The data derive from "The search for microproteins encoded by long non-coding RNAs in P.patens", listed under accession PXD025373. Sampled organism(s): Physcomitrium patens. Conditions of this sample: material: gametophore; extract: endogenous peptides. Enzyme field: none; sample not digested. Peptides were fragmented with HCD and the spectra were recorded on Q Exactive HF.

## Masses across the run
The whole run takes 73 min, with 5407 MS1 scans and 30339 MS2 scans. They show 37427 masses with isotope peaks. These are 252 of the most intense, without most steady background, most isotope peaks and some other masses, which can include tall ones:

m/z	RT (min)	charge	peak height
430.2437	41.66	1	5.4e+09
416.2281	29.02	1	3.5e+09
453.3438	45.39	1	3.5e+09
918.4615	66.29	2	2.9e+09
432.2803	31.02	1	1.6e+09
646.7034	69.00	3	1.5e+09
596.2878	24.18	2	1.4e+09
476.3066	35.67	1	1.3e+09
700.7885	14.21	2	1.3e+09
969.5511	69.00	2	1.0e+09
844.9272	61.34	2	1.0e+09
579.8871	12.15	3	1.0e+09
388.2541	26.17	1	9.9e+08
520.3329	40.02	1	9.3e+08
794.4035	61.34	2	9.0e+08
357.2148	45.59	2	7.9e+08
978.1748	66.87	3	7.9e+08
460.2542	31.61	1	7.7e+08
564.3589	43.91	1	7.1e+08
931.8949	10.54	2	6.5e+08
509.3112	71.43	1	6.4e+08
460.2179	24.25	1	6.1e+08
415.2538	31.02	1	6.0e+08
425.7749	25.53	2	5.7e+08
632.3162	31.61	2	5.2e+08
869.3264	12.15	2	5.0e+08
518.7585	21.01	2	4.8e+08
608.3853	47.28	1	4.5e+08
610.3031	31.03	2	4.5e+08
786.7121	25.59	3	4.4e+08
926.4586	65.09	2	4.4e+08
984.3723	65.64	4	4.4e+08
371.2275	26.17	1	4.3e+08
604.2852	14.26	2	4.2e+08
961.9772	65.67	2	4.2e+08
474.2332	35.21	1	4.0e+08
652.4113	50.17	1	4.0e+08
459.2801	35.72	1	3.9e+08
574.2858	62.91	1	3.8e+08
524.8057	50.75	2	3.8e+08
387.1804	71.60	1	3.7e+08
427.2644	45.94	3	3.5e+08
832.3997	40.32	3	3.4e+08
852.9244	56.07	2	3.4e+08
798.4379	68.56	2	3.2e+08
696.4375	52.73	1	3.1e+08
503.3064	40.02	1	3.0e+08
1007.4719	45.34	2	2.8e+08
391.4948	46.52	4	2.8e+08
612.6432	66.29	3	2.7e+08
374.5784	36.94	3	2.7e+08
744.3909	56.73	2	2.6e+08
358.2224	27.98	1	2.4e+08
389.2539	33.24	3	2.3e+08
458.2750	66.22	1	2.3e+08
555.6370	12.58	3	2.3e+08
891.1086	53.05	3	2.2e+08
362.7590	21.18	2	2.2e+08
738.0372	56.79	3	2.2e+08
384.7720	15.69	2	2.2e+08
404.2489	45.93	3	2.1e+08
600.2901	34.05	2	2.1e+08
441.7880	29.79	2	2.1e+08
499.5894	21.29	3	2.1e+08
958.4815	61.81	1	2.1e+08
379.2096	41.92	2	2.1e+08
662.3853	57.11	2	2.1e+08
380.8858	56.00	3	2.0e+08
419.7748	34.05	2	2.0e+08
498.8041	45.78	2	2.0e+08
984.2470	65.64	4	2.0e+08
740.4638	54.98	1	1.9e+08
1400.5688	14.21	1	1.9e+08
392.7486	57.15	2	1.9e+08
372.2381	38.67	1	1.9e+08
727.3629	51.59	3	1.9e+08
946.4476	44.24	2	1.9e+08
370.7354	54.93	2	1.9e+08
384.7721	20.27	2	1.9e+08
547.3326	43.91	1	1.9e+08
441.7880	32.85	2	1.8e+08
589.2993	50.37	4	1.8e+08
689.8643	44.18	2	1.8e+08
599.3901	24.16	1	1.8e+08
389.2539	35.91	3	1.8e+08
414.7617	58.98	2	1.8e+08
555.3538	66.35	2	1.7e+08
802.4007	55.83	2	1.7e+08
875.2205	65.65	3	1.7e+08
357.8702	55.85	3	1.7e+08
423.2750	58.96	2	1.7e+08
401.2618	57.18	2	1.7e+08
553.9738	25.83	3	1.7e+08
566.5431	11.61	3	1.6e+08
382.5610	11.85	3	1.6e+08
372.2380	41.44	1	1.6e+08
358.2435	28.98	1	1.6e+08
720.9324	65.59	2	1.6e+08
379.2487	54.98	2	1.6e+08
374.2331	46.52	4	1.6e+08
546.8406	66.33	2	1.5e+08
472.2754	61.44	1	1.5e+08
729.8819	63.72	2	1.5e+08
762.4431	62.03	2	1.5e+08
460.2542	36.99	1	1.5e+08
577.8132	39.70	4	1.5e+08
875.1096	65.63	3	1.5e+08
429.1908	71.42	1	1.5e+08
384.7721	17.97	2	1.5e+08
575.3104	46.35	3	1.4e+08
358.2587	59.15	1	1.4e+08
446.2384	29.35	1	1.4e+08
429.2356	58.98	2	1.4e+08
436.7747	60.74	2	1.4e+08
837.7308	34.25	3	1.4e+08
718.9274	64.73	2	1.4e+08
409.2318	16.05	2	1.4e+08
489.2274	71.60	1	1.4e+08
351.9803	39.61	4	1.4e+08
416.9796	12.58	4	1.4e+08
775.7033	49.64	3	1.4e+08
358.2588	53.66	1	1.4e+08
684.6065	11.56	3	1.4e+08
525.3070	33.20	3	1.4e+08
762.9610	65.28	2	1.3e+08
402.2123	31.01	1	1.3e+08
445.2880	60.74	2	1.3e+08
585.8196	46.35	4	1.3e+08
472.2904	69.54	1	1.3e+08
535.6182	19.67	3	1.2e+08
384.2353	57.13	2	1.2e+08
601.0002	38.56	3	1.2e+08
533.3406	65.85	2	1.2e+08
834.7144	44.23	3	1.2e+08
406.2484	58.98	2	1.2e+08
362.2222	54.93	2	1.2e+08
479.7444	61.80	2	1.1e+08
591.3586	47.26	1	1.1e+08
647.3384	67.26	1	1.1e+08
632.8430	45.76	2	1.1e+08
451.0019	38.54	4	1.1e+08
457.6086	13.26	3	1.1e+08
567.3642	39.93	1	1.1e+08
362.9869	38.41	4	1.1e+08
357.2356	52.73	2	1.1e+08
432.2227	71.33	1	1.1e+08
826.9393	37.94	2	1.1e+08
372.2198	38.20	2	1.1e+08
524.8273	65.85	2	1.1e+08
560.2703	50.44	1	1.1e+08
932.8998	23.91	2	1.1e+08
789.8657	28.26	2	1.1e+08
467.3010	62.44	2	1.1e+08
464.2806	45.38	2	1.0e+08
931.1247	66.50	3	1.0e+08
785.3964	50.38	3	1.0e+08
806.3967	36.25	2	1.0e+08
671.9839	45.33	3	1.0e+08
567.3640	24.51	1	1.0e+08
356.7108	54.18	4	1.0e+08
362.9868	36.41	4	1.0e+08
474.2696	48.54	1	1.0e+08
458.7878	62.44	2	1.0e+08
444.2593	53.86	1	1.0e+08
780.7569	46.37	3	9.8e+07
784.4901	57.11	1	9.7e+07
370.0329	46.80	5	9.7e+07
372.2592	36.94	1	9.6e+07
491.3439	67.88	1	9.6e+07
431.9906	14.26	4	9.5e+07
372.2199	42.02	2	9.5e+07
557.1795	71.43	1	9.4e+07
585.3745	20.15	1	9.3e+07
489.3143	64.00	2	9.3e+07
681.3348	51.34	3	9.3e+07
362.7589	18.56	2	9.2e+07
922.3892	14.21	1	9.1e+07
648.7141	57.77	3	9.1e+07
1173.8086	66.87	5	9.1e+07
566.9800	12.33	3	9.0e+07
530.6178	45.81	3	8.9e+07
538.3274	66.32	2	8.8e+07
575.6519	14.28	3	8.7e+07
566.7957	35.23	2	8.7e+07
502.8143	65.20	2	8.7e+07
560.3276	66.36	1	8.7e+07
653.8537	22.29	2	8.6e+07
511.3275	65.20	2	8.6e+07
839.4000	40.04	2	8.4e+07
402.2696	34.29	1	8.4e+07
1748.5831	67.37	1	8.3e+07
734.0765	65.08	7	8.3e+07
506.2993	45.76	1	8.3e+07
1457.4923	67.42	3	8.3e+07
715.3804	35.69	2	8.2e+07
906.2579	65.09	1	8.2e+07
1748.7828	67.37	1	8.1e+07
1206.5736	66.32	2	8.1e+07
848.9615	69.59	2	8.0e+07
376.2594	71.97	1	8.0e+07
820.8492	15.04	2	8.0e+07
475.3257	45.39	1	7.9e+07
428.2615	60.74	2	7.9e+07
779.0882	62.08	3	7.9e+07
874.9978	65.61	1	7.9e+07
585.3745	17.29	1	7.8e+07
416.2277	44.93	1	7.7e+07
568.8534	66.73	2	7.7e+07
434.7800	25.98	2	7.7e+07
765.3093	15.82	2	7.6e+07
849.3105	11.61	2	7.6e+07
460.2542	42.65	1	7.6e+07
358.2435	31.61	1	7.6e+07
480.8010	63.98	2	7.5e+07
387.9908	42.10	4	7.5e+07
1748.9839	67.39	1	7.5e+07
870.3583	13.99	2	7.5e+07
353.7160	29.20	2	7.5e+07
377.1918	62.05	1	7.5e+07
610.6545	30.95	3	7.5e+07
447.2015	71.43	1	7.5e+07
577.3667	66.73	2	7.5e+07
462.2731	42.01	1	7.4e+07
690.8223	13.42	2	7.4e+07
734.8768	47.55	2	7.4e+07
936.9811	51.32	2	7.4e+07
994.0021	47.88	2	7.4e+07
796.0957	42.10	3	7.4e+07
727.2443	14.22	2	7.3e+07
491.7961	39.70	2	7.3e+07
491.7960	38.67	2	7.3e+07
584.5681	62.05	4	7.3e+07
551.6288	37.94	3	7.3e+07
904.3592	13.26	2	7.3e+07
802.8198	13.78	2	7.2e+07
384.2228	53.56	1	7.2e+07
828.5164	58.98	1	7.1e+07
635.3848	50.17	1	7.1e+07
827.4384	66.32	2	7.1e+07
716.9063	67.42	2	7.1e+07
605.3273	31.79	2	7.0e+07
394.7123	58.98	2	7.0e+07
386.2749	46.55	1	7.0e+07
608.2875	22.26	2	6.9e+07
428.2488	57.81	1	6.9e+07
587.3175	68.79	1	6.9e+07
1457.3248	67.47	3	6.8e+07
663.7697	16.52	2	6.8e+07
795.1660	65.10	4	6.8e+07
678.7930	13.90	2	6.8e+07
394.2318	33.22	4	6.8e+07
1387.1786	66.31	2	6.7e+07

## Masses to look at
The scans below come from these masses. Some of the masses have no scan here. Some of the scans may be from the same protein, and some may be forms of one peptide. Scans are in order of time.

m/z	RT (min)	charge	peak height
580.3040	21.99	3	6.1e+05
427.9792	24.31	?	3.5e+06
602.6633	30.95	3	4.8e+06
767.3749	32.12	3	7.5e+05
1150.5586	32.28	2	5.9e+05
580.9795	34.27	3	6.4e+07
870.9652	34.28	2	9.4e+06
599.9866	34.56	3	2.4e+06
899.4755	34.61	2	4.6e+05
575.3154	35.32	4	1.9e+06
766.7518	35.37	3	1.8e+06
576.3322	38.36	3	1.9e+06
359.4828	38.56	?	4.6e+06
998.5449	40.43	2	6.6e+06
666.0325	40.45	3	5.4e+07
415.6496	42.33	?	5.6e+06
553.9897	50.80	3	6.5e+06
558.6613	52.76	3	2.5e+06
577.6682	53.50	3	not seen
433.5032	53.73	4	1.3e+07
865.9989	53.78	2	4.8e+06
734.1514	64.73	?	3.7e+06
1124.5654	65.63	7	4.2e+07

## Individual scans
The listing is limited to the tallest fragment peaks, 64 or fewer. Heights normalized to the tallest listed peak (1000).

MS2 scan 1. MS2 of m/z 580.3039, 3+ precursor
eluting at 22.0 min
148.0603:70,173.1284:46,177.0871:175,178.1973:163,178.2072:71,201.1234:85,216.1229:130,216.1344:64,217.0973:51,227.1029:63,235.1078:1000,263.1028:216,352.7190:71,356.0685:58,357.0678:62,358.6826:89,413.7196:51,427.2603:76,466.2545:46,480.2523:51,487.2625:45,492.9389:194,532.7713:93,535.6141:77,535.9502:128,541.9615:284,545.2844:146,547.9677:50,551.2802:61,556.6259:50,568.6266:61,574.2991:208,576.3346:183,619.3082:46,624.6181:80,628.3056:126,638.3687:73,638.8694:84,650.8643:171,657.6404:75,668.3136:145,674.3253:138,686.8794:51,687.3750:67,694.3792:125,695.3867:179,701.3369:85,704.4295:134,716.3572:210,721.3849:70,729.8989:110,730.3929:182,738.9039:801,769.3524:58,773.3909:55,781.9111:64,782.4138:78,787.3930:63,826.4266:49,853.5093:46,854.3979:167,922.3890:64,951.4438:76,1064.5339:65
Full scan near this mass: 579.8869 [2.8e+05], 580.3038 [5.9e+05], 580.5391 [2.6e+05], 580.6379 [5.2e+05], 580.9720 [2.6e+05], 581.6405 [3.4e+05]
Ions assigned: 177.09 = y2 +SA, 576.33 = y6, 704.43 = y7 +K, 352.72 = y7++, 638.37 = y12++, 695.39 = y13++ +N, 738.90 = y14++ +S, 492.94 = y14+++, 541.96 = y15+++ +F, 263.10 = b2 +DF, 922.39 = b8, 781.91 = b14++, 686.88 = y13-NH3++, 729.90 = y14-H2O++, 730.39 = y14-NH3++, 716.36 = b13-H2O++, 773.39 = b14-NH3++, 235.11 = a2, 574.30 = parent-H2O+++, 173.13 = int LS-CO, 201.12 = int LS, 638.87 = y12++ iso1, 687.38 = y13-NH3++ iso1, 782.41 = b14++ iso1
Match: DFSNDKTNLKGKTLSA [90%]

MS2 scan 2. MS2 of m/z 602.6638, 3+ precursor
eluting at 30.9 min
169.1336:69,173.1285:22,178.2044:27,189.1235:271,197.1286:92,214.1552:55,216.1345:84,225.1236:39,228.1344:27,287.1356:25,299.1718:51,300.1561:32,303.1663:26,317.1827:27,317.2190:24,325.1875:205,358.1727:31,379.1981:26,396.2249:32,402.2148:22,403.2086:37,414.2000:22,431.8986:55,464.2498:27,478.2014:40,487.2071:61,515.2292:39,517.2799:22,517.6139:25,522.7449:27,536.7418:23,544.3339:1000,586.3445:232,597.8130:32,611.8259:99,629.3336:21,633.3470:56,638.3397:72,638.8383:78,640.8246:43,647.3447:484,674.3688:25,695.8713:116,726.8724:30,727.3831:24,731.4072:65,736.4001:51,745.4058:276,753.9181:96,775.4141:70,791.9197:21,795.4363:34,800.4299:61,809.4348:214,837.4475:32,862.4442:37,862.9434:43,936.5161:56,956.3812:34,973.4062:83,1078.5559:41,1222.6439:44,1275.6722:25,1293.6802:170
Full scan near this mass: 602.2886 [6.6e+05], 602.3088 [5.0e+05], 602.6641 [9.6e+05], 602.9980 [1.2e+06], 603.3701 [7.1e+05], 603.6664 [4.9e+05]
Ions assigned: 189.12 = y2 +LG, 317.18 = y3 +Q, 216.13 = b2 +SK, 379.20 = b3 +Y, 837.45 = b8, 936.52 = b9 +V, 1222.64 = b12 +GTQ, 611.83 = b12++, 1293.68 = b13 +A, 647.34 = b13++, 695.87 = b14++ +P, 745.41 = b15++ +V, 809.43 = b16++ +Q, 299.17 = y3-H2O, 300.16 = y3-NH3, 795.44 = y8-H2O, 1275.67 = b13-H2O, 638.34 = b13-H2O++, 736.40 = b15-H2O++, 800.43 = b16-H2O++, 169.13 = int PV-CO, 197.13 = int PV, 228.13 = int VQ, 287.14 = int GTQ, 303.17 = int SSK, 325.19 = int PVQ, 358.17 = int GTQA, 396.22 = int QAPV, 638.84 = b13-H2O++ iso1
Match: SKYGSSKVVGTQAPVQLG [99%]

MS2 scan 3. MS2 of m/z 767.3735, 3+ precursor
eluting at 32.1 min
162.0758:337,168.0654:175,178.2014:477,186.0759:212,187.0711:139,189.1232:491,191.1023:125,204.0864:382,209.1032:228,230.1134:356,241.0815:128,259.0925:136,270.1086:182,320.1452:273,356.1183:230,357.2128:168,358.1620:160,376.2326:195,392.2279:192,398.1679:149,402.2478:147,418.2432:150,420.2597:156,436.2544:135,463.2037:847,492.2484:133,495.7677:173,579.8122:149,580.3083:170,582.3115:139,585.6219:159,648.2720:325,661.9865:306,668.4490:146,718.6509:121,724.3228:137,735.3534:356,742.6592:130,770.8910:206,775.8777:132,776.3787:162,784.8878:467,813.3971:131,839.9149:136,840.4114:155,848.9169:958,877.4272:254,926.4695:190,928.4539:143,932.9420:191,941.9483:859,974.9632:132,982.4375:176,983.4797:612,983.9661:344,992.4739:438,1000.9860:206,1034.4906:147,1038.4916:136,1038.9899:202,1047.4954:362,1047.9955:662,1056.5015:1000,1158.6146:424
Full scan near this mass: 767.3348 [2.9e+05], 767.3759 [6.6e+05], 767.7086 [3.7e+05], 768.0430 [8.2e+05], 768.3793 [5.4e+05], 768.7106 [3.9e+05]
Ions assigned: 189.12 = y2 +LG, 926.47 = b8, 492.25 = b9++ +G, 735.35 = b15++, 784.89 = b16++ +V, 848.92 = b17++ +Q, 877.43 = b18++ +G, 941.95 = b19++ +E, 992.47 = b20++ +T, 1056.50 = b21++ +Q, 775.88 = b16-H2O++, 776.38 = b16-NH3++, 839.91 = b17-H2O++, 840.41 = b17-NH3++, 932.94 = b19-H2O++, 983.97 = b20-NH3++, 1047.50 = b21-H2O++, 1048.00 = b21-NH3++, 187.07 = int GE, 230.11 = int TQ
Match: [Acetyl]-AKRDGENLGPSTGSGVQGETQLG [90%]

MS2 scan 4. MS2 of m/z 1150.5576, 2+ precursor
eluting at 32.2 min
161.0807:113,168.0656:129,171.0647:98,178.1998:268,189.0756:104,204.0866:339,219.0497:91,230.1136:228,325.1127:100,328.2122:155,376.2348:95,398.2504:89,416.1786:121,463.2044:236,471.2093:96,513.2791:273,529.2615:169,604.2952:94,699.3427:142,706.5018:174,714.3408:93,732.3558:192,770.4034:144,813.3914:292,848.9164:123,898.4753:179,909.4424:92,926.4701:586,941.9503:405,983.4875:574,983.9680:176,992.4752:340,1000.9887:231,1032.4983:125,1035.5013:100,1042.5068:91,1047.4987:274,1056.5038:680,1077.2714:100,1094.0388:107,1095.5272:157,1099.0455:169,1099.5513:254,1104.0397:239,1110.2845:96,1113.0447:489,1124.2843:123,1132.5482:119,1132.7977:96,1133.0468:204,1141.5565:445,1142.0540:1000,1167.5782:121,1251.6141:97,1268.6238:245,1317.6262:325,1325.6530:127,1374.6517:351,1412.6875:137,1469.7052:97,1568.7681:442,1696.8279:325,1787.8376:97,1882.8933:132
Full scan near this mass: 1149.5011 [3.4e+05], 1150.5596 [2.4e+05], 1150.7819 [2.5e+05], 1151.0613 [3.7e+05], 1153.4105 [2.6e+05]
Same neutral mass as scan 3, in a different charge state and at about the same time. Shared peaks include that scan's b8, b17++, b19++, b20++ and b21++.
Ions assigned: 604.30 = y6, 732.36 = y7 +Q, 1032.50 = y11, 1317.63 = y14 +PST, 1374.65 = y15 +G, 1787.84 = y19, 1094.04 = y22++ +KRD, 398.25 = b3 +[Acetyl]-AKR, 513.28 = b4 +D, 699.34 = b6 +GE, 813.39 = b7 +N, 926.47 = b8 +L, 983.49 = b9 +G, 1167.58 = b11 +PS, 1268.62 = b12 +T, 1325.65 = b13 +G, 1412.69 = b14 +S, 1469.71 = b15 +G, 1568.77 = b16 +V, 1696.83 = b17 +Q, 848.92 = b17++, 1882.89 = b19 +GE, 941.95 = b19++, 992.48 = b20++ +T, 1056.50 = b21++ +Q, 1113.04 = b22++ +L, 529.26 = y5-H2O, 714.34 = y7-H2O, 909.44 = b8-NH3, 983.97 = b20-NH3++, 1047.50 = b21-H2O++, 1104.04 = b22-H2O++, 898.48 = a8, 1141.56 = parent-H2O++, 1142.05 = parent-NH3++, 230.11 = int TQ, 416.18 = int QGET
Match: [Acetyl]-AKRDGENLGPSTGSGVQGETQLG [99%]

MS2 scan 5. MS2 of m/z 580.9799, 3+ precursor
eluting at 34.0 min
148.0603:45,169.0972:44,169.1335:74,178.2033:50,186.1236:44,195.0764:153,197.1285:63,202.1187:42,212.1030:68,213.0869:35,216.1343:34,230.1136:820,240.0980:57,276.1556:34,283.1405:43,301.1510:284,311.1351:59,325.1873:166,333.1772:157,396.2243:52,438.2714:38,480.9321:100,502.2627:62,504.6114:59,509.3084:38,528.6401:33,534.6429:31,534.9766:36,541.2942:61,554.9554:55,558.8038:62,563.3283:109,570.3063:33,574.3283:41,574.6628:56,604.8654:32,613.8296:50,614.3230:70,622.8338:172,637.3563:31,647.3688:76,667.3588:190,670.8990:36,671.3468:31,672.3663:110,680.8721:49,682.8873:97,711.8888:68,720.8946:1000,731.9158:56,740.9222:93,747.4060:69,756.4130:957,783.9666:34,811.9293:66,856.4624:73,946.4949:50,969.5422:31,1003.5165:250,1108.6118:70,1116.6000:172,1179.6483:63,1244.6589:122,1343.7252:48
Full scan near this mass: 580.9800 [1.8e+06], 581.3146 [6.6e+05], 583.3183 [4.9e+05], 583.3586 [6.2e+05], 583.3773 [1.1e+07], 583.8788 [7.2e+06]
Ions assigned: 148.06 = y1 +E, 276.16 = y2 +K, 333.18 = y3 +G, 946.49 = y9, 1003.52 = y10 +G, 502.26 = y10++, 1116.60 = y11 +L, 558.80 = y11++, 1244.66 = y12 +Q, 622.83 = y12++, 1343.73 = y13 +V, 672.37 = y13++, 720.89 = y14++ +P, 480.93 = y14+++, 756.41 = y15++ +A, 504.61 = y15+++, 230.11 = b2 +TQ, 301.15 = b3 +A, 647.37 = b13++, 613.83 = y12-H2O++, 614.32 = y12-NH3++, 711.89 = y14-H2O++, 747.41 = y15-H2O++, 811.93 = y16-NH3++, 212.10 = b2-H2O, 213.09 = b2-NH3, 283.14 = b3-H2O, 202.12 = a2, 169.10 = int AP, 169.13 = int PV-CO, 186.12 = int GK, 197.13 = int PV, 325.19 = int PVQ, 396.22 = int QAPV, 438.27 = int PVQL
Match: TQAPVQLGSLRAADGKE [99%]

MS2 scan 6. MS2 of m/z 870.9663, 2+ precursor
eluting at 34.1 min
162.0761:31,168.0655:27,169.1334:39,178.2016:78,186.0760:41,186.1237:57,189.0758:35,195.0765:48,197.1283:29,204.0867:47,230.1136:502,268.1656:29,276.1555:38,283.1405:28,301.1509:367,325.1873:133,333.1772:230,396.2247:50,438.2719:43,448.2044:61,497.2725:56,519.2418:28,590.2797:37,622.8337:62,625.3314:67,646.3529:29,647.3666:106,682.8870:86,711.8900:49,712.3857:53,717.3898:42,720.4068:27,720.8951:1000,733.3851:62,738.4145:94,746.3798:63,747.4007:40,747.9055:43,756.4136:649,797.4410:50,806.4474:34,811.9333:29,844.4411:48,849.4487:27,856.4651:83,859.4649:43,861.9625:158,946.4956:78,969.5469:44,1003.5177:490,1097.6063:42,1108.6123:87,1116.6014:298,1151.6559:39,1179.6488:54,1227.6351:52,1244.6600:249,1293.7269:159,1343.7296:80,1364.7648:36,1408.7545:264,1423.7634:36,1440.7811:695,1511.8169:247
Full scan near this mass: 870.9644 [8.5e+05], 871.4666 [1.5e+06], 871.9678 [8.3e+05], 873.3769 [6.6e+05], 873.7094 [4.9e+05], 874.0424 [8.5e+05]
Same neutral mass as scan 5, in a different charge state and at about the same time. The peaks in common include scan 5's y9, y10, y11, y12, y12++, y13, y14++ and y15++.
Ions assigned: 276.16 = y2 +KE, 333.18 = y3 +G, 448.20 = y4 +D, 519.24 = y5 +A, 590.28 = y6 +A, 746.38 = y7 +R, 859.46 = y8 +L, 946.50 = y9 +S, 1003.52 = y10 +G, 1116.60 = y11 +L, 1244.66 = y12 +Q, 622.83 = y12++, 1343.73 = y13 +V, 1440.78 = y14 +P, 720.90 = y14++, 1511.82 = y15 +A, 756.41 = y15++, 230.11 = b2 +TQ, 301.15 = b3 +A, 497.27 = b5 +PV, 625.33 = b6 +Q, 738.41 = b7 +L, 1151.66 = b11, 1293.73 = b13 +AA, 647.37 = b13++, 1408.75 = b14 +D, 733.39 = b15++ +G, 797.44 = b16++ +K, 1227.64 = y12-NH3, 1423.76 = y14-NH3, 711.89 = y14-H2O++, 712.39 = y14-NH3++, 747.40 = y15-H2O++, 747.91 = y15-NH3++, 811.93 = y16-NH3++, 283.14 = b3-H2O, 720.41 = b7-H2O, 861.96 = parent-H2O++, 169.13 = int PV-CO, 186.12 = int GK, 197.13 = int PV, 268.17 = int APV, 325.19 = int PVQ, 396.22 = int QAPV, 438.27 = int PVQL
Match: TQAPVQLGSLRAADGKE [99%]

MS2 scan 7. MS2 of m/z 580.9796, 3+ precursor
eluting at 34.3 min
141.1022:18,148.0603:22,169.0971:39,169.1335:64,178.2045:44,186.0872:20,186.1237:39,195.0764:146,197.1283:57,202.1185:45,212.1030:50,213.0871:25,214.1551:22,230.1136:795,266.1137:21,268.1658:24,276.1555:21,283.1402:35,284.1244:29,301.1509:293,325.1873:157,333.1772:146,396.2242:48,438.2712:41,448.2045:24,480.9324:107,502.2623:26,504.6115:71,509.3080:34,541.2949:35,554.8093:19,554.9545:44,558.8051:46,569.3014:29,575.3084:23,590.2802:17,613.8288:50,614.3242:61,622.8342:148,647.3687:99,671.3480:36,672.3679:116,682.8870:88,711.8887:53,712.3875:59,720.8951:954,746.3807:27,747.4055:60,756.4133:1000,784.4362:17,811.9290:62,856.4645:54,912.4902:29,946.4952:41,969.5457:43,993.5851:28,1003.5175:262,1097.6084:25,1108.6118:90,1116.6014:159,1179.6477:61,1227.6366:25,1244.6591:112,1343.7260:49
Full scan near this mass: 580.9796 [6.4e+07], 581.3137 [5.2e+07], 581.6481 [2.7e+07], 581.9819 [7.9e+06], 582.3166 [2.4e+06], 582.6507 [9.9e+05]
Same precursor as scan 5 and at about the same time. Shared peaks include scan 5's y12, y12++, y13, y13++, y14++, y14+++, y15++ and y15+++.
Ions assigned: 148.06 = y1 +E, 276.16 = y2 +K, 333.18 = y3 +G, 448.20 = y4 +D, 590.28 = y6 +AA, 746.38 = y7 +R, 946.50 = y9 +SL, 1003.52 = y10 +G, 502.26 = y10++, 1116.60 = y11 +L, 558.81 = y11++, 1244.66 = y12 +Q, 622.83 = y12++, 1343.73 = y13 +V, 672.37 = y13++, 720.90 = y14++ +P, 480.93 = y14+++, 756.41 = y15++ +A, 504.61 = y15+++, 230.11 = b2 +TQ, 301.15 = b3 +A, 647.37 = b13++, 1227.64 = y12-NH3, 613.83 = y12-H2O++, 614.32 = y12-NH3++, 711.89 = y14-H2O++, 712.39 = y14-NH3++, 747.41 = y15-H2O++, 811.93 = y16-NH3++, 212.10 = b2-H2O, 213.09 = b2-NH3, 283.14 = b3-H2O, 284.12 = b3-NH3, 202.12 = a2, 575.31 = parent-NH3+++, 141.10 = int AP-CO, 169.10 = int AP, 169.13 = int PV-CO, 186.12 = int GK, 197.13 = int PV, 268.17 = int APV, 325.19 = int PVQ, 396.22 = int QAPV, 438.27 = int PVQL
Match: TQAPVQLGSLRAADGKE [99%]

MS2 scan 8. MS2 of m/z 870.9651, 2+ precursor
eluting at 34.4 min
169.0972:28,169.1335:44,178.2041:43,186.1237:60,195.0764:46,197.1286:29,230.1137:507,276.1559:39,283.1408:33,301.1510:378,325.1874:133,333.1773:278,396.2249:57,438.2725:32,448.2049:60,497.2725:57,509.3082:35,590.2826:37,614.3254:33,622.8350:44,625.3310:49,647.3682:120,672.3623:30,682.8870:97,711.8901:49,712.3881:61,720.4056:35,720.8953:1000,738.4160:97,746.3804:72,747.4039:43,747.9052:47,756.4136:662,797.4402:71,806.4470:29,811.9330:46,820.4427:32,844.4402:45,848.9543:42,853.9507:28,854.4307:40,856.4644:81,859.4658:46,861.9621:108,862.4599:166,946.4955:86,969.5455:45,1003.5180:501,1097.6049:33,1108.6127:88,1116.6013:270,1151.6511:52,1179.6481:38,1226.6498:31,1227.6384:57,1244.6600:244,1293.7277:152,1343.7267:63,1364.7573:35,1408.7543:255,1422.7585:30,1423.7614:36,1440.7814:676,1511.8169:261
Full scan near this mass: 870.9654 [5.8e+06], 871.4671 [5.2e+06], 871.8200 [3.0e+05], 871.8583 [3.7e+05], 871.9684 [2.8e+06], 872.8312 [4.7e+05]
The same neutral mass as scan 7, at another charge and at about the same time. The peaks in common include that scan's y10, y11, y12, y12++, y13, y13++, y14++ and y15++.
Ions assigned: 276.16 = y2 +KE, 333.18 = y3 +G, 448.20 = y4 +D, 590.28 = y6 +AA, 746.38 = y7 +R, 859.47 = y8 +L, 946.50 = y9 +S, 1003.52 = y10 +G, 1116.60 = y11 +L, 1244.66 = y12 +Q, 622.84 = y12++, 1343.73 = y13 +V, 672.36 = y13++, 1440.78 = y14 +P, 720.90 = y14++, 1511.82 = y15 +A, 756.41 = y15++, 820.44 = y16++ +Q, 230.11 = b2 +TQ, 301.15 = b3 +A, 497.27 = b5 +PV, 625.33 = b6 +Q, 738.42 = b7 +L, 1151.65 = b11, 1293.73 = b13 +AA, 647.37 = b13++, 1408.75 = b14 +D, 797.44 = b16++ +GK, 1226.65 = y12-H2O, 1227.64 = y12-NH3, 614.33 = y12-NH3++, 1423.76 = y14-NH3, 711.89 = y14-H2O++, 712.39 = y14-NH3++, 747.40 = y15-H2O++, 747.91 = y15-NH3++, 811.93 = y16-NH3++, 283.14 = b3-H2O, 720.41 = b7-H2O, 861.96 = parent-H2O++, 862.46 = parent-NH3++, 169.10 = int AP, 169.13 = int PV-CO, 186.12 = int GK, 197.13 = int PV, 325.19 = int PVQ, 396.22 = int QAPV, 438.27 = int PVQL
Match: TQAPVQLGSLRAADGKE [99%]

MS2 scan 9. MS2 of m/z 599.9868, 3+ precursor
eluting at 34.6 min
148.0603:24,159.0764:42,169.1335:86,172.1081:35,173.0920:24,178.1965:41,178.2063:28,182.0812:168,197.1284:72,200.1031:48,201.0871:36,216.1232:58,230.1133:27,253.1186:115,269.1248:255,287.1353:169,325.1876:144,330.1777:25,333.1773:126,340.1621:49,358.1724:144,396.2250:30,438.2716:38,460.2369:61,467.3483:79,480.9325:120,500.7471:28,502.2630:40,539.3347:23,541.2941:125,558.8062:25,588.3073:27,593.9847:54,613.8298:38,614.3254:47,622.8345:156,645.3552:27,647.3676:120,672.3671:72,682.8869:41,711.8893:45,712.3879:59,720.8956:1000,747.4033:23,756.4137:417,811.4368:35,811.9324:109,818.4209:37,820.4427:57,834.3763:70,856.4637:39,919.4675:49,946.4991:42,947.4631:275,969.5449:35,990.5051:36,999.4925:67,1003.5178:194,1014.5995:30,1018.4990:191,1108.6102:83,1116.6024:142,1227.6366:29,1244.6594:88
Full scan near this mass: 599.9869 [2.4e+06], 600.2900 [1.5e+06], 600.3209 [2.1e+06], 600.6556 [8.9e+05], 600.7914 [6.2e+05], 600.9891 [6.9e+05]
Relative to scan 6, this peptide measures about 57.02 Da heavier. The peaks in common include that scan's y3, y9, y10, y11, y12, y12++, y14++ and y15++. Shifted by that mass: that scan's b2 to 287.14 (b3 here), b3 to 358.17 (b4 here).
Ions assigned: 148.06 = y1 +E, 333.18 = y3 +GK, 946.50 = y9, 1003.52 = y10 +G, 502.26 = y10++, 1116.60 = y11 +L, 558.81 = y11++, 1244.66 = y12 +Q, 622.83 = y12++, 672.37 = y13++ +V, 720.90 = y14++ +P, 756.41 = y15++ +A, 820.44 = y16++ +Q, 159.08 = b2 +GT, 287.14 = b3 +Q, 358.17 = b4 +A, 1227.64 = y12-NH3, 613.83 = y12-H2O++, 614.33 = y12-NH3++, 711.89 = y14-H2O++, 712.39 = y14-NH3++, 747.40 = y15-H2O++, 811.44 = y16-H2O++, 811.93 = y16-NH3++, 269.12 = b3-H2O, 340.16 = b4-H2O, 330.18 = a4, 593.98 = parent-H2O+++, 169.13 = int PV-CO, 172.11 = int QA-CO, 197.13 = int PV, 200.10 = int QA, 230.11 = int TQ, 325.19 = int PVQ, 396.23 = int QAPV, 438.27 = int PVQL
Match: GTQAPVQLGSLRAADGKE [99%]

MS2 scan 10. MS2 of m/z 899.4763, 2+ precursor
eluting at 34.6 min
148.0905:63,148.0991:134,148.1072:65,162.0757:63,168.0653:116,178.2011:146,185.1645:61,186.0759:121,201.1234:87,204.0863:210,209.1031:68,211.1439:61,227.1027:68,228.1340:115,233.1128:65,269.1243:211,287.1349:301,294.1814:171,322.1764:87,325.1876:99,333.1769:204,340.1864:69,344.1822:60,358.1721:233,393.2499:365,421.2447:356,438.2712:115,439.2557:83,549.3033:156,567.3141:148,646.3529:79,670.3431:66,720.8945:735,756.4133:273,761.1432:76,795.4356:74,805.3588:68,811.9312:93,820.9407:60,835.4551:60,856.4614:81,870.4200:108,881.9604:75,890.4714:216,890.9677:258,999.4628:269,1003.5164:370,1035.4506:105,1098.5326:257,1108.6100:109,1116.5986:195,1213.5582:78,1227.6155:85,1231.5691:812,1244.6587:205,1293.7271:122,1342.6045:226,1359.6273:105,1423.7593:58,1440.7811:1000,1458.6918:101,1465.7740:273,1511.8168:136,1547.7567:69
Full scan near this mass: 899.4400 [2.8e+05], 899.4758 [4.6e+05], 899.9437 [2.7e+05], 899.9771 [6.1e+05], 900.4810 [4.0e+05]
Same neutral mass as scan 9, in a different charge state and at about the same time. Recurring here: scan 9's b3, b4, y3, y10, y11, y12, y14++ and y15++.
Ions assigned: 333.18 = y3 +GKE, 1003.52 = y10, 1116.60 = y11 +L, 1244.66 = y12 +Q, 1440.78 = y14 +PV, 720.89 = y14++, 1511.82 = y15 +A, 756.41 = y15++, 287.13 = b3 +GTQ, 358.17 = b4 +A, 795.44 = b8, 1465.77 = b15, 1423.76 = y14-NH3, 811.93 = y16-NH3++, 269.12 = b3-H2O, 890.47 = parent-H2O++, 890.97 = parent-NH3++, 201.12 = int SL, 228.13 = int VQ, 325.19 = int PVQ, 438.27 = int PVQL
Match: GTQAPVQLGSLRAADGKE [90%]

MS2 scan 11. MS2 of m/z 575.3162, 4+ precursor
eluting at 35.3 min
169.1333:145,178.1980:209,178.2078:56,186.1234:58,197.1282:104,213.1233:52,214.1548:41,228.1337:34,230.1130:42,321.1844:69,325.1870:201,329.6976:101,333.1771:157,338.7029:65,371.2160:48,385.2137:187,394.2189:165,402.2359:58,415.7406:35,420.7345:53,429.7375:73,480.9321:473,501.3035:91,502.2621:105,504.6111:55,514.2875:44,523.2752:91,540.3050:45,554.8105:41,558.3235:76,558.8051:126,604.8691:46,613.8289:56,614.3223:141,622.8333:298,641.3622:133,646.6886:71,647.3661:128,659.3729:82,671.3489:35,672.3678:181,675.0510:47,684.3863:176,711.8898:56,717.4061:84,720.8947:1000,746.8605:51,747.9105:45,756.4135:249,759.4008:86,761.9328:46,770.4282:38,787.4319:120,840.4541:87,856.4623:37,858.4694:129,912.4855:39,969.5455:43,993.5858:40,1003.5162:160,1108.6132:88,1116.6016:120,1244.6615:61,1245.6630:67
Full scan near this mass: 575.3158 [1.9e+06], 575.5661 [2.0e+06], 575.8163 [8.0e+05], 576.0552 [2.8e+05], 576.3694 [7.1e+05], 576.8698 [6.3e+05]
Against scan 9, this peptide measures about 500.30 Da heavier. The peaks in common include that scan's y10++, y11, y11++, y12, y12++, y13++, y14++ and y15++. Shifted by that mass: that scan's b2 to 659.37 (b7 here), b3 to 787.43 (b8 here), b4 to 858.47 (b9 here).
Ions assigned: 333.18 = y3 +GKE, 1003.52 = y10, 502.26 = y10++, 1116.60 = y11 +L, 558.81 = y11++, 1244.66 = y12 +Q, 622.83 = y12++, 672.37 = y13++ +V, 720.89 = y14++ +P, 480.93 = y14+++, 756.41 = y15++ +A, 504.61 = y15+++, 402.24 = b4, 501.30 = b5 +V, 558.32 = b6 +G, 659.37 = b7 +T, 787.43 = b8 +Q, 394.22 = b8++, 858.47 = b9 +A, 429.74 = b9++, 613.83 = y12-H2O++, 614.32 = y12-NH3++, 641.36 = b7-H2O, 321.18 = b7-H2O++, 840.45 = b9-H2O, 420.73 = b9-H2O++, 711.89 = b15-NH3++, 169.13 = int PV-CO, 186.12 = int GK, 197.13 = int PV, 228.13 = int VQ, 230.11 = int TQ, 325.19 = int PVQ, 1245.66 = y12 iso1
Match: SSKVVGTQAPVQLGSLRAADGKE [99%]

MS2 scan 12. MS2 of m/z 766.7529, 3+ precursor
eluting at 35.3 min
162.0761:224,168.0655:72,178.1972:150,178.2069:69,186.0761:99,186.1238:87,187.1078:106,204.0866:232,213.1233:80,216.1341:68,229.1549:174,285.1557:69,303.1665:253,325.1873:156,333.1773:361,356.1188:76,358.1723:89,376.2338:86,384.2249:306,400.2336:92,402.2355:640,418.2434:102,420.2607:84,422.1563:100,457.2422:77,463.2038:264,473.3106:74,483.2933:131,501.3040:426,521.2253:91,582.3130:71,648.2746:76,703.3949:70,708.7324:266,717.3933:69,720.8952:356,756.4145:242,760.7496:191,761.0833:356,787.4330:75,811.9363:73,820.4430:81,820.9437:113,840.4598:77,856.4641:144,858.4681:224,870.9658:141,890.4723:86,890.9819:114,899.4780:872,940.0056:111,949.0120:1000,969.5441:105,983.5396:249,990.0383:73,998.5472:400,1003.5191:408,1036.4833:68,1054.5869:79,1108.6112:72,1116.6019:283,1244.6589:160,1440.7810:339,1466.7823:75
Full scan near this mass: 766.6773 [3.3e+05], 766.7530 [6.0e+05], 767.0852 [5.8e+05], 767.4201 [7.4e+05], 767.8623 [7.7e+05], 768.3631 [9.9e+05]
The same neutral mass as scan 11, at another charge and at about the same time. Shared peaks include that scan's b8, b9, y3, y10, y11, y12, y14++ and y15++.
Ions assigned: 333.18 = y3 +GKE, 1003.52 = y10, 1116.60 = y11 +L, 1244.66 = y12 +Q, 1440.78 = y14 +PV, 720.90 = y14++, 756.41 = y15++ +A, 820.44 = y16++ +Q, 870.97 = y17++ +T, 899.48 = y18++ +G, 949.01 = y19++ +V, 998.55 = y20++ +V, 708.73 = y21+++ +K, 303.17 = b3 +SSK, 402.24 = b4 +V, 501.30 = b5 +V, 787.43 = b8 +GTQ, 858.47 = b9 +A, 1054.59 = b11 +PV, 983.54 = b20++, 811.94 = y16-NH3++, 890.47 = y18-H2O++, 940.01 = y19-H2O++, 990.04 = y20-NH3++, 285.16 = b3-H2O, 384.22 = b4-H2O, 483.29 = b5-H2O, 840.46 = b9-H2O, 473.31 = a5, 760.75 = parent-H2O+++, 761.08 = parent-NH3+++, 186.12 = int GK, 216.13 = int SK, 325.19 = int PVQ, 358.17 = int GTQA, 820.94 = y16++ iso1, 890.98 = y18-H2O++ iso1
Match: SSKVVGTQAPVQLGSLRAADGKE [99%]

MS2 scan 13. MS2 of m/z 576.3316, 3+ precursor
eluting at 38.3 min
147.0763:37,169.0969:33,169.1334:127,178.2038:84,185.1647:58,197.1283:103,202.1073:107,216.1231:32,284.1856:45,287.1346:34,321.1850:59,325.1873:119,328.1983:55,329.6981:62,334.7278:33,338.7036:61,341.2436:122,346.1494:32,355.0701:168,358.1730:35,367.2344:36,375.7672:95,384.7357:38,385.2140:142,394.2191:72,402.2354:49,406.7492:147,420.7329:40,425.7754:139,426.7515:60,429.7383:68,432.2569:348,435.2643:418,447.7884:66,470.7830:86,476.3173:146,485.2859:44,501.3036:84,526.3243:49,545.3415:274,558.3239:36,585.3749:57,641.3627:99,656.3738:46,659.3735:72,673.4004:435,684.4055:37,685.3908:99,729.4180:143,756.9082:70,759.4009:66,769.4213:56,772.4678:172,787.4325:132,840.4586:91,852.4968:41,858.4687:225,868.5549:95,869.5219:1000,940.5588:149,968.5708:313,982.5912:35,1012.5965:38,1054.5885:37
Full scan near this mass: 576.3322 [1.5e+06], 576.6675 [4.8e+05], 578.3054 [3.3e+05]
Relative to scan 11, this peptide measures about 571.26 Da lighter. Recurring here: scan 11's b4, b5, b6, b7, b8, b8++, b9 and b9++. Moved by the same mass, divided by the ion's charge: that scan's y10 to 432.26 (y4 here), y11 to 545.34 (y5 here), y12 to 673.40 (y6 here), y14++ to 435.26 (y8++ here), y15++ to 470.78 (y9++ here).
Ions assigned: 432.26 = y4, 545.34 = y5 +L, 673.40 = y6 +Q, 772.47 = y7 +V, 869.52 = y8 +P, 435.26 = y8++, 940.56 = y9 +A, 470.78 = y9++, 402.24 = b4, 501.30 = b5 +V, 558.32 = b6 +G, 659.37 = b7 +T, 787.43 = b8 +Q, 394.22 = b8++, 858.47 = b9 +A, 429.74 = b9++, 1054.59 = b11 +PV, 656.37 = y6-NH3, 328.20 = y6-H2O++, 852.50 = y8-NH3, 426.75 = y8-NH3++, 641.36 = b7-H2O, 321.19 = b7-H2O++, 769.42 = b8-H2O, 840.46 = b9-H2O, 420.73 = b9-H2O++, 147.08 = a2, 169.10 = int AP, 169.13 = int PV-CO, 197.13 = int PV, 287.13 = int GTQ, 325.19 = int PVQ, 358.17 = int GTQA
Match: SSKVVGTQAPVQLGSLR [99%]

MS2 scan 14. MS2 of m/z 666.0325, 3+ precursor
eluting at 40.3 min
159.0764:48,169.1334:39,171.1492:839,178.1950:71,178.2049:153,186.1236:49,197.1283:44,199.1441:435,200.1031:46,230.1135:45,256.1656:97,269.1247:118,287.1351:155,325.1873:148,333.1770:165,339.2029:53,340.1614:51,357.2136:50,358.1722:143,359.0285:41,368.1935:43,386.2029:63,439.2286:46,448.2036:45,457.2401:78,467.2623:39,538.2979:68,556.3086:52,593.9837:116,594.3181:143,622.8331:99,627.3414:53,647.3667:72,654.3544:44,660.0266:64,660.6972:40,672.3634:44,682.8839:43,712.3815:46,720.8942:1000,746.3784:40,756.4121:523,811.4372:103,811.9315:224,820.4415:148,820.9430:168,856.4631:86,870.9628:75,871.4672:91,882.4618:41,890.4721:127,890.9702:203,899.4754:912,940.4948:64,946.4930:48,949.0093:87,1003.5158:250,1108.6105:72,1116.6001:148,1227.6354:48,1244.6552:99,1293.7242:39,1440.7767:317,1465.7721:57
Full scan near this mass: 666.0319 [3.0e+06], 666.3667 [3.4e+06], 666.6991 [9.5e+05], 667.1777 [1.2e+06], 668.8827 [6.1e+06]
Relative to scan 9, the neutral mass is about 198.14 Da heavier. Shared peaks include scan 9's y10, y11, y12, y12++, y13++, y14++, y15++ and y16++. Moved by the same mass: that scan's b2 to 357.21 (b4 here), b4 to 556.31 (b6 here).
Ions assigned: 333.18 = y3 +GKE, 448.20 = y4 +D, 746.38 = y7 +RAA, 946.49 = y9 +SL, 1003.52 = y10 +G, 1116.60 = y11 +L, 1244.66 = y12 +Q, 622.83 = y12++, 672.36 = y13++ +V, 1440.78 = y14 +P, 720.89 = y14++, 756.41 = y15++ +A, 820.44 = y16++ +Q, 870.96 = y17++ +T, 899.48 = y18++ +G, 949.01 = y19++ +V, 199.14 = b2 +VV, 256.17 = b3 +G, 357.21 = b4 +T, 556.31 = b6 +QA, 1227.64 = y12-NH3, 712.38 = y14-NH3++, 811.44 = y16-H2O++, 811.93 = y16-NH3++, 890.47 = y18-H2O++, 890.97 = y18-NH3++, 940.49 = y19-NH3++, 339.20 = b4-H2O, 467.26 = b5-H2O, 538.30 = b6-H2O, 171.15 = a2, 660.03 = parent-H2O+++, 159.08 = int GT, 169.13 = int PV-CO, 186.12 = int GK, 197.13 = int PV, 200.10 = int QA, 230.11 = int TQ, 269.12 = int GTQ-H2O, 287.14 = int GTQ, 325.19 = int PVQ, 358.17 = int GTQA, 386.20 = int VGTQ, 820.94 = y16++ iso1, 871.47 = y17++ iso1
Match: VVGTQAPVQLGSLRAADGKE [99%]

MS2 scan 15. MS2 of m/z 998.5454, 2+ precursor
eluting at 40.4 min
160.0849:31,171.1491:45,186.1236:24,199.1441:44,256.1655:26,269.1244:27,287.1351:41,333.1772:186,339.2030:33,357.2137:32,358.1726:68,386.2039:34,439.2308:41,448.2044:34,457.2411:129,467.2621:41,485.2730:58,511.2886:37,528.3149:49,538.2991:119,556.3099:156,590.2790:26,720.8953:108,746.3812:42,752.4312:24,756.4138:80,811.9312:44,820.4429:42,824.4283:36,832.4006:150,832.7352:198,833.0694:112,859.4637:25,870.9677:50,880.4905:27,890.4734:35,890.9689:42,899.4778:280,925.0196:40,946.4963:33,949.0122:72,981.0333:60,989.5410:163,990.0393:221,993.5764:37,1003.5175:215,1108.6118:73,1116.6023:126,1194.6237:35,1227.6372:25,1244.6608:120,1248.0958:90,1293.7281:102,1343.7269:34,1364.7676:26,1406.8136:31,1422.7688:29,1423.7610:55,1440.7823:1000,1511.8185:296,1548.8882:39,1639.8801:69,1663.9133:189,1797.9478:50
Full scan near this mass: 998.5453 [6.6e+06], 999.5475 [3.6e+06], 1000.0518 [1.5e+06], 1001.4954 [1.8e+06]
The same neutral mass as scan 14, in a different charge state and at about the same time. Shared peaks include scan 14's y12, y14, y14++, y15++, y16++, y17++, y18++ and y19++.
Ions assigned: 333.18 = y3 +GKE, 448.20 = y4 +D, 590.28 = y6 +AA, 746.38 = y7 +R, 859.46 = y8 +L, 946.50 = y9 +S, 1003.52 = y10 +G, 1116.60 = y11 +L, 1244.66 = y12 +Q, 1343.73 = y13 +V, 1440.78 = y14 +P, 720.90 = y14++, 1511.82 = y15 +A, 756.41 = y15++, 1639.88 = y16 +Q, 820.44 = y16++, 870.97 = y17++ +T, 1797.95 = y18 +G, 899.48 = y18++, 949.01 = y19++ +V, 199.14 = b2 +VV, 256.17 = b3 +G, 357.21 = b4 +T, 485.27 = b5 +Q, 556.31 = b6 +A, 752.43 = b8 +PV, 880.49 = b9 +Q, 993.58 = b10 +L, 1406.81 = b14, 1548.89 = b16 +AA, 1663.91 = b17 +D, 925.02 = b19++ +GK, 1227.64 = y12-NH3, 1422.77 = y14-H2O, 1423.76 = y14-NH3, 811.93 = y16-NH3++, 890.47 = y18-H2O++, 890.97 = y18-NH3++, 339.20 = b4-H2O, 467.26 = b5-H2O, 538.30 = b6-H2O, 171.15 = a2, 528.31 = a6, 989.54 = parent-H2O++, 990.04 = parent-NH3++, 186.12 = int GK, 269.12 = int GTQ-H2O, 287.14 = int GTQ, 358.17 = int GTQA, 386.20 = int VGTQ
Match: VVGTQAPVQLGSLRAADGKE [99%]

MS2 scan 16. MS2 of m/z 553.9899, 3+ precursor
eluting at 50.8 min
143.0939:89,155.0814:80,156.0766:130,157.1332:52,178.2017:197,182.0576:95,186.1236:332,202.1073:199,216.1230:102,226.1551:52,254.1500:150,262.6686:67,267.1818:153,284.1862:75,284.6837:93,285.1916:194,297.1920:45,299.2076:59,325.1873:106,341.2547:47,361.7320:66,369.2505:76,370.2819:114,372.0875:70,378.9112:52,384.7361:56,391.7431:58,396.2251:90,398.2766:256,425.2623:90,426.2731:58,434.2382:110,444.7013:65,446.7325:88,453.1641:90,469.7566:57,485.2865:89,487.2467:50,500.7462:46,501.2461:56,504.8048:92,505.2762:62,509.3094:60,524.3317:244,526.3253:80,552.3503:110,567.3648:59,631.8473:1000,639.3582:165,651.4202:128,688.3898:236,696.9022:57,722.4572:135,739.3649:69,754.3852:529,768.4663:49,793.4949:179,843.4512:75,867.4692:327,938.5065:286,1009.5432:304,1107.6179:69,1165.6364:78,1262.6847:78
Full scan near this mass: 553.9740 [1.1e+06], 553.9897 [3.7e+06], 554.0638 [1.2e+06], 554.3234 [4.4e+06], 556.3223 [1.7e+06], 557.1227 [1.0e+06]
Ions assigned: 156.08 = y1 +H, 425.26 = y3 +RI, 524.33 = y4 +V, 262.67 = y4++, 639.36 = y5 +D, 754.39 = y6 +D, 867.47 = y7 +L, 434.24 = y7++, 938.51 = y8 +A, 469.76 = y8++, 1009.54 = y9 +A, 505.28 = y9++, 1165.64 = y11 +GV, 1262.68 = y12 +P, 631.85 = y12++, 688.39 = y13++ +L, 186.12 = b2 +GK, 285.19 = b3 +V, 398.28 = b4 +L, 552.35 = b6 +PG, 651.42 = b7 +V, 722.46 = b8 +A, 361.73 = b8++, 793.49 = b9 +A, 267.18 = b3-H2O, 370.28 = a4, 155.08 = int PG, 254.15 = int PGV, 325.19 = int PGVA, 341.25 = int KVL, 396.23 = int PGVAA, 509.31 = int PGVAAL
Match: GKVLPGVAALDDVRIH [99%]

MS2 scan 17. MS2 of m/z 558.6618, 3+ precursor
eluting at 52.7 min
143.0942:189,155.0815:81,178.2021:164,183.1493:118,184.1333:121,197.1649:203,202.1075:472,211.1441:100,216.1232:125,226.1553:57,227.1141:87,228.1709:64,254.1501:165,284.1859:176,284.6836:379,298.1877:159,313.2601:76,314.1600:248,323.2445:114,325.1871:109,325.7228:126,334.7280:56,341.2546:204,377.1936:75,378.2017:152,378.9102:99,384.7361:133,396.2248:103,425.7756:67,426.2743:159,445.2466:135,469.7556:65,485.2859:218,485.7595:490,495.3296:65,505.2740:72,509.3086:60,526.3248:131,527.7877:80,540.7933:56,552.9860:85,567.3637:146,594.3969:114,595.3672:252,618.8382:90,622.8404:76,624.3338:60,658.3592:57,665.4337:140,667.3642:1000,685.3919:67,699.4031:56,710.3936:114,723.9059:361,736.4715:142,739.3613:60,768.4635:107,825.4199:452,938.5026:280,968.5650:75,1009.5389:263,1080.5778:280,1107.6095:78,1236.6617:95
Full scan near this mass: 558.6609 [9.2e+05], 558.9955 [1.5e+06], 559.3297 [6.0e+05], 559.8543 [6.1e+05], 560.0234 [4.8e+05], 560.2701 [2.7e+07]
Ions assigned: 227.11 = y2 +HA, 595.37 = y5 +VRI, 298.19 = y5++, 710.39 = y6 +D, 825.42 = y7 +D, 938.50 = y8 +L, 469.76 = y8++, 1009.54 = y9 +A, 505.27 = y9++, 1080.58 = y10 +A, 540.79 = y10++, 1236.66 = y12 +GV, 618.84 = y12++, 667.36 = y13++ +P, 445.25 = y13+++, 723.91 = y14++ +L, 228.17 = b2 +KV, 341.25 = b3 +L, 495.33 = b5 +PG, 594.40 = b6 +V, 665.43 = b7 +A, 736.47 = b8 +A, 658.36 = y13-H2O++, 211.14 = b2-NH3, 323.24 = b3-H2O, 313.26 = a3, 552.99 = parent-NH3+++, 155.08 = int PG, 254.15 = int PGV, 325.19 = int PGVA, 396.22 = int PGVAA, 509.31 = int PGVAAL
Match: KVLPGVAALDDVRIHA [98%]

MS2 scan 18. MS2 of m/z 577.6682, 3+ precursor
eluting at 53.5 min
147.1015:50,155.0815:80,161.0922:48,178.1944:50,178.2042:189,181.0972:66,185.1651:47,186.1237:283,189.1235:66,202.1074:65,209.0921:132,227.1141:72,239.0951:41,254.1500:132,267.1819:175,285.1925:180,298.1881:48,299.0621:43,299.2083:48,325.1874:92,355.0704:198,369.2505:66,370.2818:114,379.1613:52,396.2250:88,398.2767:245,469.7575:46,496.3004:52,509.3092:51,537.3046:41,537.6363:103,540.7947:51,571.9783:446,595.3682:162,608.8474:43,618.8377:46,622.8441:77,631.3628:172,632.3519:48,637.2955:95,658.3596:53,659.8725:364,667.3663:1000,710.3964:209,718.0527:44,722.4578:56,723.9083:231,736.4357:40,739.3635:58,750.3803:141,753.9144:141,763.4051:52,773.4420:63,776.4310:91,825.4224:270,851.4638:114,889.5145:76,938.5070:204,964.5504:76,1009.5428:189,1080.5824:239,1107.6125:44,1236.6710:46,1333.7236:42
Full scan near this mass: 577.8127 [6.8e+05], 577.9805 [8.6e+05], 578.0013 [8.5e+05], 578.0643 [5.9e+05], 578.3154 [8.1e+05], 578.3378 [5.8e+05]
Compared with scan 17, this peptide measures about 57.02 Da heavier. Shared peaks include scan 17's y8++, y9, y10, y10++, y12, y12++, y13++ and y14++. Moved by the same mass: that scan's b2 to 285.19 (b3 here), b3 to 398.28 (b4 here), b7 to 722.46 (b8 here).
Ions assigned: 227.11 = y2 +HA, 496.30 = y4 +RI, 595.37 = y5 +V, 298.19 = y5++, 710.40 = y6 +D, 825.42 = y7 +D, 938.51 = y8 +L, 469.76 = y8++, 1009.54 = y9 +A, 1080.58 = y10 +A, 540.79 = y10++, 1236.67 = y12 +GV, 618.84 = y12++, 1333.72 = y13 +P, 667.37 = y13++, 723.91 = y14++ +L, 773.44 = y15++ +V, 186.12 = b2 +GK, 285.19 = b3 +V, 398.28 = b4 +L, 722.46 = b8, 658.36 = y13-H2O++, 267.18 = b3-H2O, 370.28 = a4, 155.08 = int PG, 254.15 = int PGV, 325.19 = int PGVA, 396.23 = int PGVAA, 509.31 = int PGVAAL
Match: GKVLPGVAALDDVRIHA [99%]
Probably mixed in: QPSTGPSLLDKAKGYLG (3+), giving 189.12 = y2, 537.30 = y5, 736.44 = y7, 851.46 = y8, 964.55 = y9

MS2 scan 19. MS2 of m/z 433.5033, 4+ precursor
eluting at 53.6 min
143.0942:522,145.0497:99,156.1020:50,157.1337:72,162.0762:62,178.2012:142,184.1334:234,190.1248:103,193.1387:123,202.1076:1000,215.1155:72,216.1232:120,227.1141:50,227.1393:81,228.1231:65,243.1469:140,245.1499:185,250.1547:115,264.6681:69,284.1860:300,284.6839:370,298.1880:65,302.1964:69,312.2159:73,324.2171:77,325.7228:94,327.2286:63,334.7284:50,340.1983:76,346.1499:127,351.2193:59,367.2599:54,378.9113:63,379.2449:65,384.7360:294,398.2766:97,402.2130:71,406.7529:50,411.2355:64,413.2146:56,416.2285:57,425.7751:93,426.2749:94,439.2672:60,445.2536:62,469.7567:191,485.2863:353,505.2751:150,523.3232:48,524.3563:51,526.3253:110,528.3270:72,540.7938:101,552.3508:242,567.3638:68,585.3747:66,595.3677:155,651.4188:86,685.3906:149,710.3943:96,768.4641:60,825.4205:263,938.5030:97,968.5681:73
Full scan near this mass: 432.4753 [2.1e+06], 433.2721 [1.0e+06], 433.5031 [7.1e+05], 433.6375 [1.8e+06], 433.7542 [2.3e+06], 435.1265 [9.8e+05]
Same neutral mass as scan 18, at another charge and at about the same time. Shared peaks include that scan's y2, y5, y5++, y6, y7, y8, y8++ and y10++.
Ions assigned: 227.11 = y2 +HA, 340.20 = y3 +I, 595.37 = y5 +VR, 298.19 = y5++, 710.39 = y6 +D, 825.42 = y7 +D, 413.21 = y7++, 938.50 = y8 +L, 469.76 = y8++, 505.28 = y9++ +A, 540.79 = y10++ +A, 398.28 = b4, 552.35 = b6 +PG, 651.42 = b7 +V, 524.36 = a6
Match: GKVLPGVAALDDVRIHA [99%]

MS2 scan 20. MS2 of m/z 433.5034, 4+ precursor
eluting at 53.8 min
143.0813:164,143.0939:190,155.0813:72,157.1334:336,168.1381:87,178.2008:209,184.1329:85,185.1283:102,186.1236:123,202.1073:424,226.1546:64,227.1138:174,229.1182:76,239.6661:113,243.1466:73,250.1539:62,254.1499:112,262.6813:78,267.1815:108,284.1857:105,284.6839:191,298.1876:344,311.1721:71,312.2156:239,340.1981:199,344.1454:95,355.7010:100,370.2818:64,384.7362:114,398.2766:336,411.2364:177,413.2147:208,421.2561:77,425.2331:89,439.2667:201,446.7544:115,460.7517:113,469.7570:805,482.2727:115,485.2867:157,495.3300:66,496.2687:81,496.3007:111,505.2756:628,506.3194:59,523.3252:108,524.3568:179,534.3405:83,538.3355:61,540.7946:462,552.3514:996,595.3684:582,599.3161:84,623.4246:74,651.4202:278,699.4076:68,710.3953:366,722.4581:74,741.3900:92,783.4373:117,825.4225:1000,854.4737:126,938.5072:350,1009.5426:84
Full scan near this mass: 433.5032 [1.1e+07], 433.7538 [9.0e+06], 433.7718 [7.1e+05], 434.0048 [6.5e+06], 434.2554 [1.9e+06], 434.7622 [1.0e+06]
The same precursor as scan 19 and at about the same time. Shared peaks include scan 19's y5++, y6, y7, y7++, y8, y8++, y9++ and y10++.
Ions assigned: 227.11 = y2 +HA, 340.20 = y3 +I, 496.30 = y4 +R, 595.37 = y5 +V, 298.19 = y5++, 710.40 = y6 +D, 355.70 = y6++, 825.42 = y7 +D, 413.21 = y7++, 938.51 = y8 +L, 469.76 = y8++, 1009.54 = y9 +A, 505.28 = y9++, 540.79 = y10++ +A, 186.12 = b2 +GK, 398.28 = b4 +VL, 495.33 = b5 +P, 552.35 = b6 +G, 651.42 = b7 +V, 722.46 = b8 +A, 460.75 = y8-H2O++, 496.27 = y9-H2O++, 267.18 = b3-H2O, 534.34 = b6-H2O, 370.28 = a4, 524.36 = a6, 623.42 = a7, 143.08 = int AA, 155.08 = int PG, 157.13 = int AL-CO, 185.13 = int AL, 229.12 = int LD, 254.15 = int PGV, 344.15 = int LDD, 506.32 = int VRIH
Match: GKVLPGVAALDDVRIHA [99%]

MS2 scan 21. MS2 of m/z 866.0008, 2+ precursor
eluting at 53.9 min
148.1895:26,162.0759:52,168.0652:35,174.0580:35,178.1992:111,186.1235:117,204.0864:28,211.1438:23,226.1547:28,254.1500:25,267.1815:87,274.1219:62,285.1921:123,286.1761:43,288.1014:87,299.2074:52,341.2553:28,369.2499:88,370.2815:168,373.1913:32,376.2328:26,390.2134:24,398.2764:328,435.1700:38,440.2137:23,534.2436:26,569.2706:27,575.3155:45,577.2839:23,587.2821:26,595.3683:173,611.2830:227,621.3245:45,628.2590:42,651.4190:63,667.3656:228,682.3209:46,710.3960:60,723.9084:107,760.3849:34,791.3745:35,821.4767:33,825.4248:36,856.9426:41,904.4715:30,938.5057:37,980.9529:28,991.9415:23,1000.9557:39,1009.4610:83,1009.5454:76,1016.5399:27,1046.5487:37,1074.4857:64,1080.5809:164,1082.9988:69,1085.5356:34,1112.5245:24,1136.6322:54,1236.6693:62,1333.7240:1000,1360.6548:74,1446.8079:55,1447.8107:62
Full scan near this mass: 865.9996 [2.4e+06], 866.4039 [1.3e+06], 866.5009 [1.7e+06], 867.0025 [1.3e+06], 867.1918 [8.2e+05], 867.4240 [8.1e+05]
Same neutral mass as scan 20, at another charge and at about the same time. Shared peaks include that scan's b2, b4, b7, y5, y6, y7, y8 and y9.
Ions assigned: 595.37 = y5, 710.40 = y6 +D, 825.42 = y7 +D, 938.51 = y8 +L, 1009.55 = y9 +A, 1080.58 = y10 +A, 1236.67 = y12 +GV, 1333.72 = y13 +P, 667.37 = y13++, 1446.81 = y14 +L, 723.91 = y14++, 186.12 = b2 +GK, 285.19 = b3 +V, 398.28 = b4 +L, 651.42 = b7 +PGV, 1136.63 = b12, 821.48 = b16++, 267.18 = b3-H2O, 370.28 = a4, 211.14 = int LP, 254.15 = int PGV, 341.26 = int KVL, 1447.81 = y14 iso1
Match: GKVLPGVAALDDVRIHA [99%]

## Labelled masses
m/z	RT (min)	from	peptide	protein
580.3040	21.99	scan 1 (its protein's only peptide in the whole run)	DFSNDKTNLKGKTLSA	Thylakoid lumenal 17.4 kDa protein, chloroplastic (A0A2K1IKE1) (rests on one peptide)
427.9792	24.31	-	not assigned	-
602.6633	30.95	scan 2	SKYGSSKVVGTQAPVQLG	NAD-dependent epimerase/dehydratase domain-containing protein (A9T619)
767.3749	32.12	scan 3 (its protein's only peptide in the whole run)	[Acetyl]-AKRDGENLGPSTGSGVQGETQLG	LITAF domain-containing protein (A0A2K1IBD1) (rests on one peptide)
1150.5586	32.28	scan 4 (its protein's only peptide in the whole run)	[Acetyl]-AKRDGENLGPSTGSGVQGETQLG	LITAF domain-containing protein (A0A2K1IBD1) (rests on one peptide)
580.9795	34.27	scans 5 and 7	TQAPVQLGSLRAADGKE	NAD-dependent epimerase/dehydratase domain-containing protein (A9T619)
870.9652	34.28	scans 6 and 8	TQAPVQLGSLRAADGKE	NAD-dependent epimerase/dehydratase domain-containing protein (A9T619)
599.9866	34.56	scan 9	GTQAPVQLGSLRAADGKE	NAD-dependent epimerase/dehydratase domain-containing protein (A9T619)
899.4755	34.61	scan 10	GTQAPVQLGSLRAADGKE	NAD-dependent epimerase/dehydratase domain-containing protein (A9T619)
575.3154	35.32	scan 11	SSKVVGTQAPVQLGSLRAADGKE	NAD-dependent epimerase/dehydratase domain-containing protein (A9T619)
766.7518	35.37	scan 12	SSKVVGTQAPVQLGSLRAADGKE	NAD-dependent epimerase/dehydratase domain-containing protein (A9T619)
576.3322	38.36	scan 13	SSKVVGTQAPVQLGSLR	NAD-dependent epimerase/dehydratase domain-containing protein (A9T619)
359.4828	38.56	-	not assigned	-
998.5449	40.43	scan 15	VVGTQAPVQLGSLRAADGKE	NAD-dependent epimerase/dehydratase domain-containing protein (A9T619)
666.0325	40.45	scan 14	VVGTQAPVQLGSLRAADGKE	NAD-dependent epimerase/dehydratase domain-containing protein (A9T619)
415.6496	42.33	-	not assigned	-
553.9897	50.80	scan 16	GKVLPGVAALDDVRIH	Phosphoglycerate kinase (A0A7I4AIP7)
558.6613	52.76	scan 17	KVLPGVAALDDVRIHA	Phosphoglycerate kinase (A0A7I4AIP7)
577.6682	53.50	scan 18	GKVLPGVAALDDVRIHA	Phosphoglycerate kinase (A0A7I4AIP7)
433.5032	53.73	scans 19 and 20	GKVLPGVAALDDVRIHA	Phosphoglycerate kinase (A0A7I4AIP7)
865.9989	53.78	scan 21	GKVLPGVAALDDVRIHA	Phosphoglycerate kinase (A0A7I4AIP7)
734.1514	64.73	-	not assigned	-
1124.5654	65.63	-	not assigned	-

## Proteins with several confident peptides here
- Scans 2, 5, 6, 7, 8, 9, 10, 11, 12, 13, 14 and 15: 6 peptides of NAD-dependent epimerase/dehydratase domain-containing protein (LOC112281831, A9T619). These scans cover residues 350-376 of its 376 residues.
- Scans 16, 17, 18, 19, 20 and 21: 3 peptides of Phosphoglycerate kinase (LOC112290663, A0A7I4AIP7). These scans cover residues 581-597 of its 597 residues.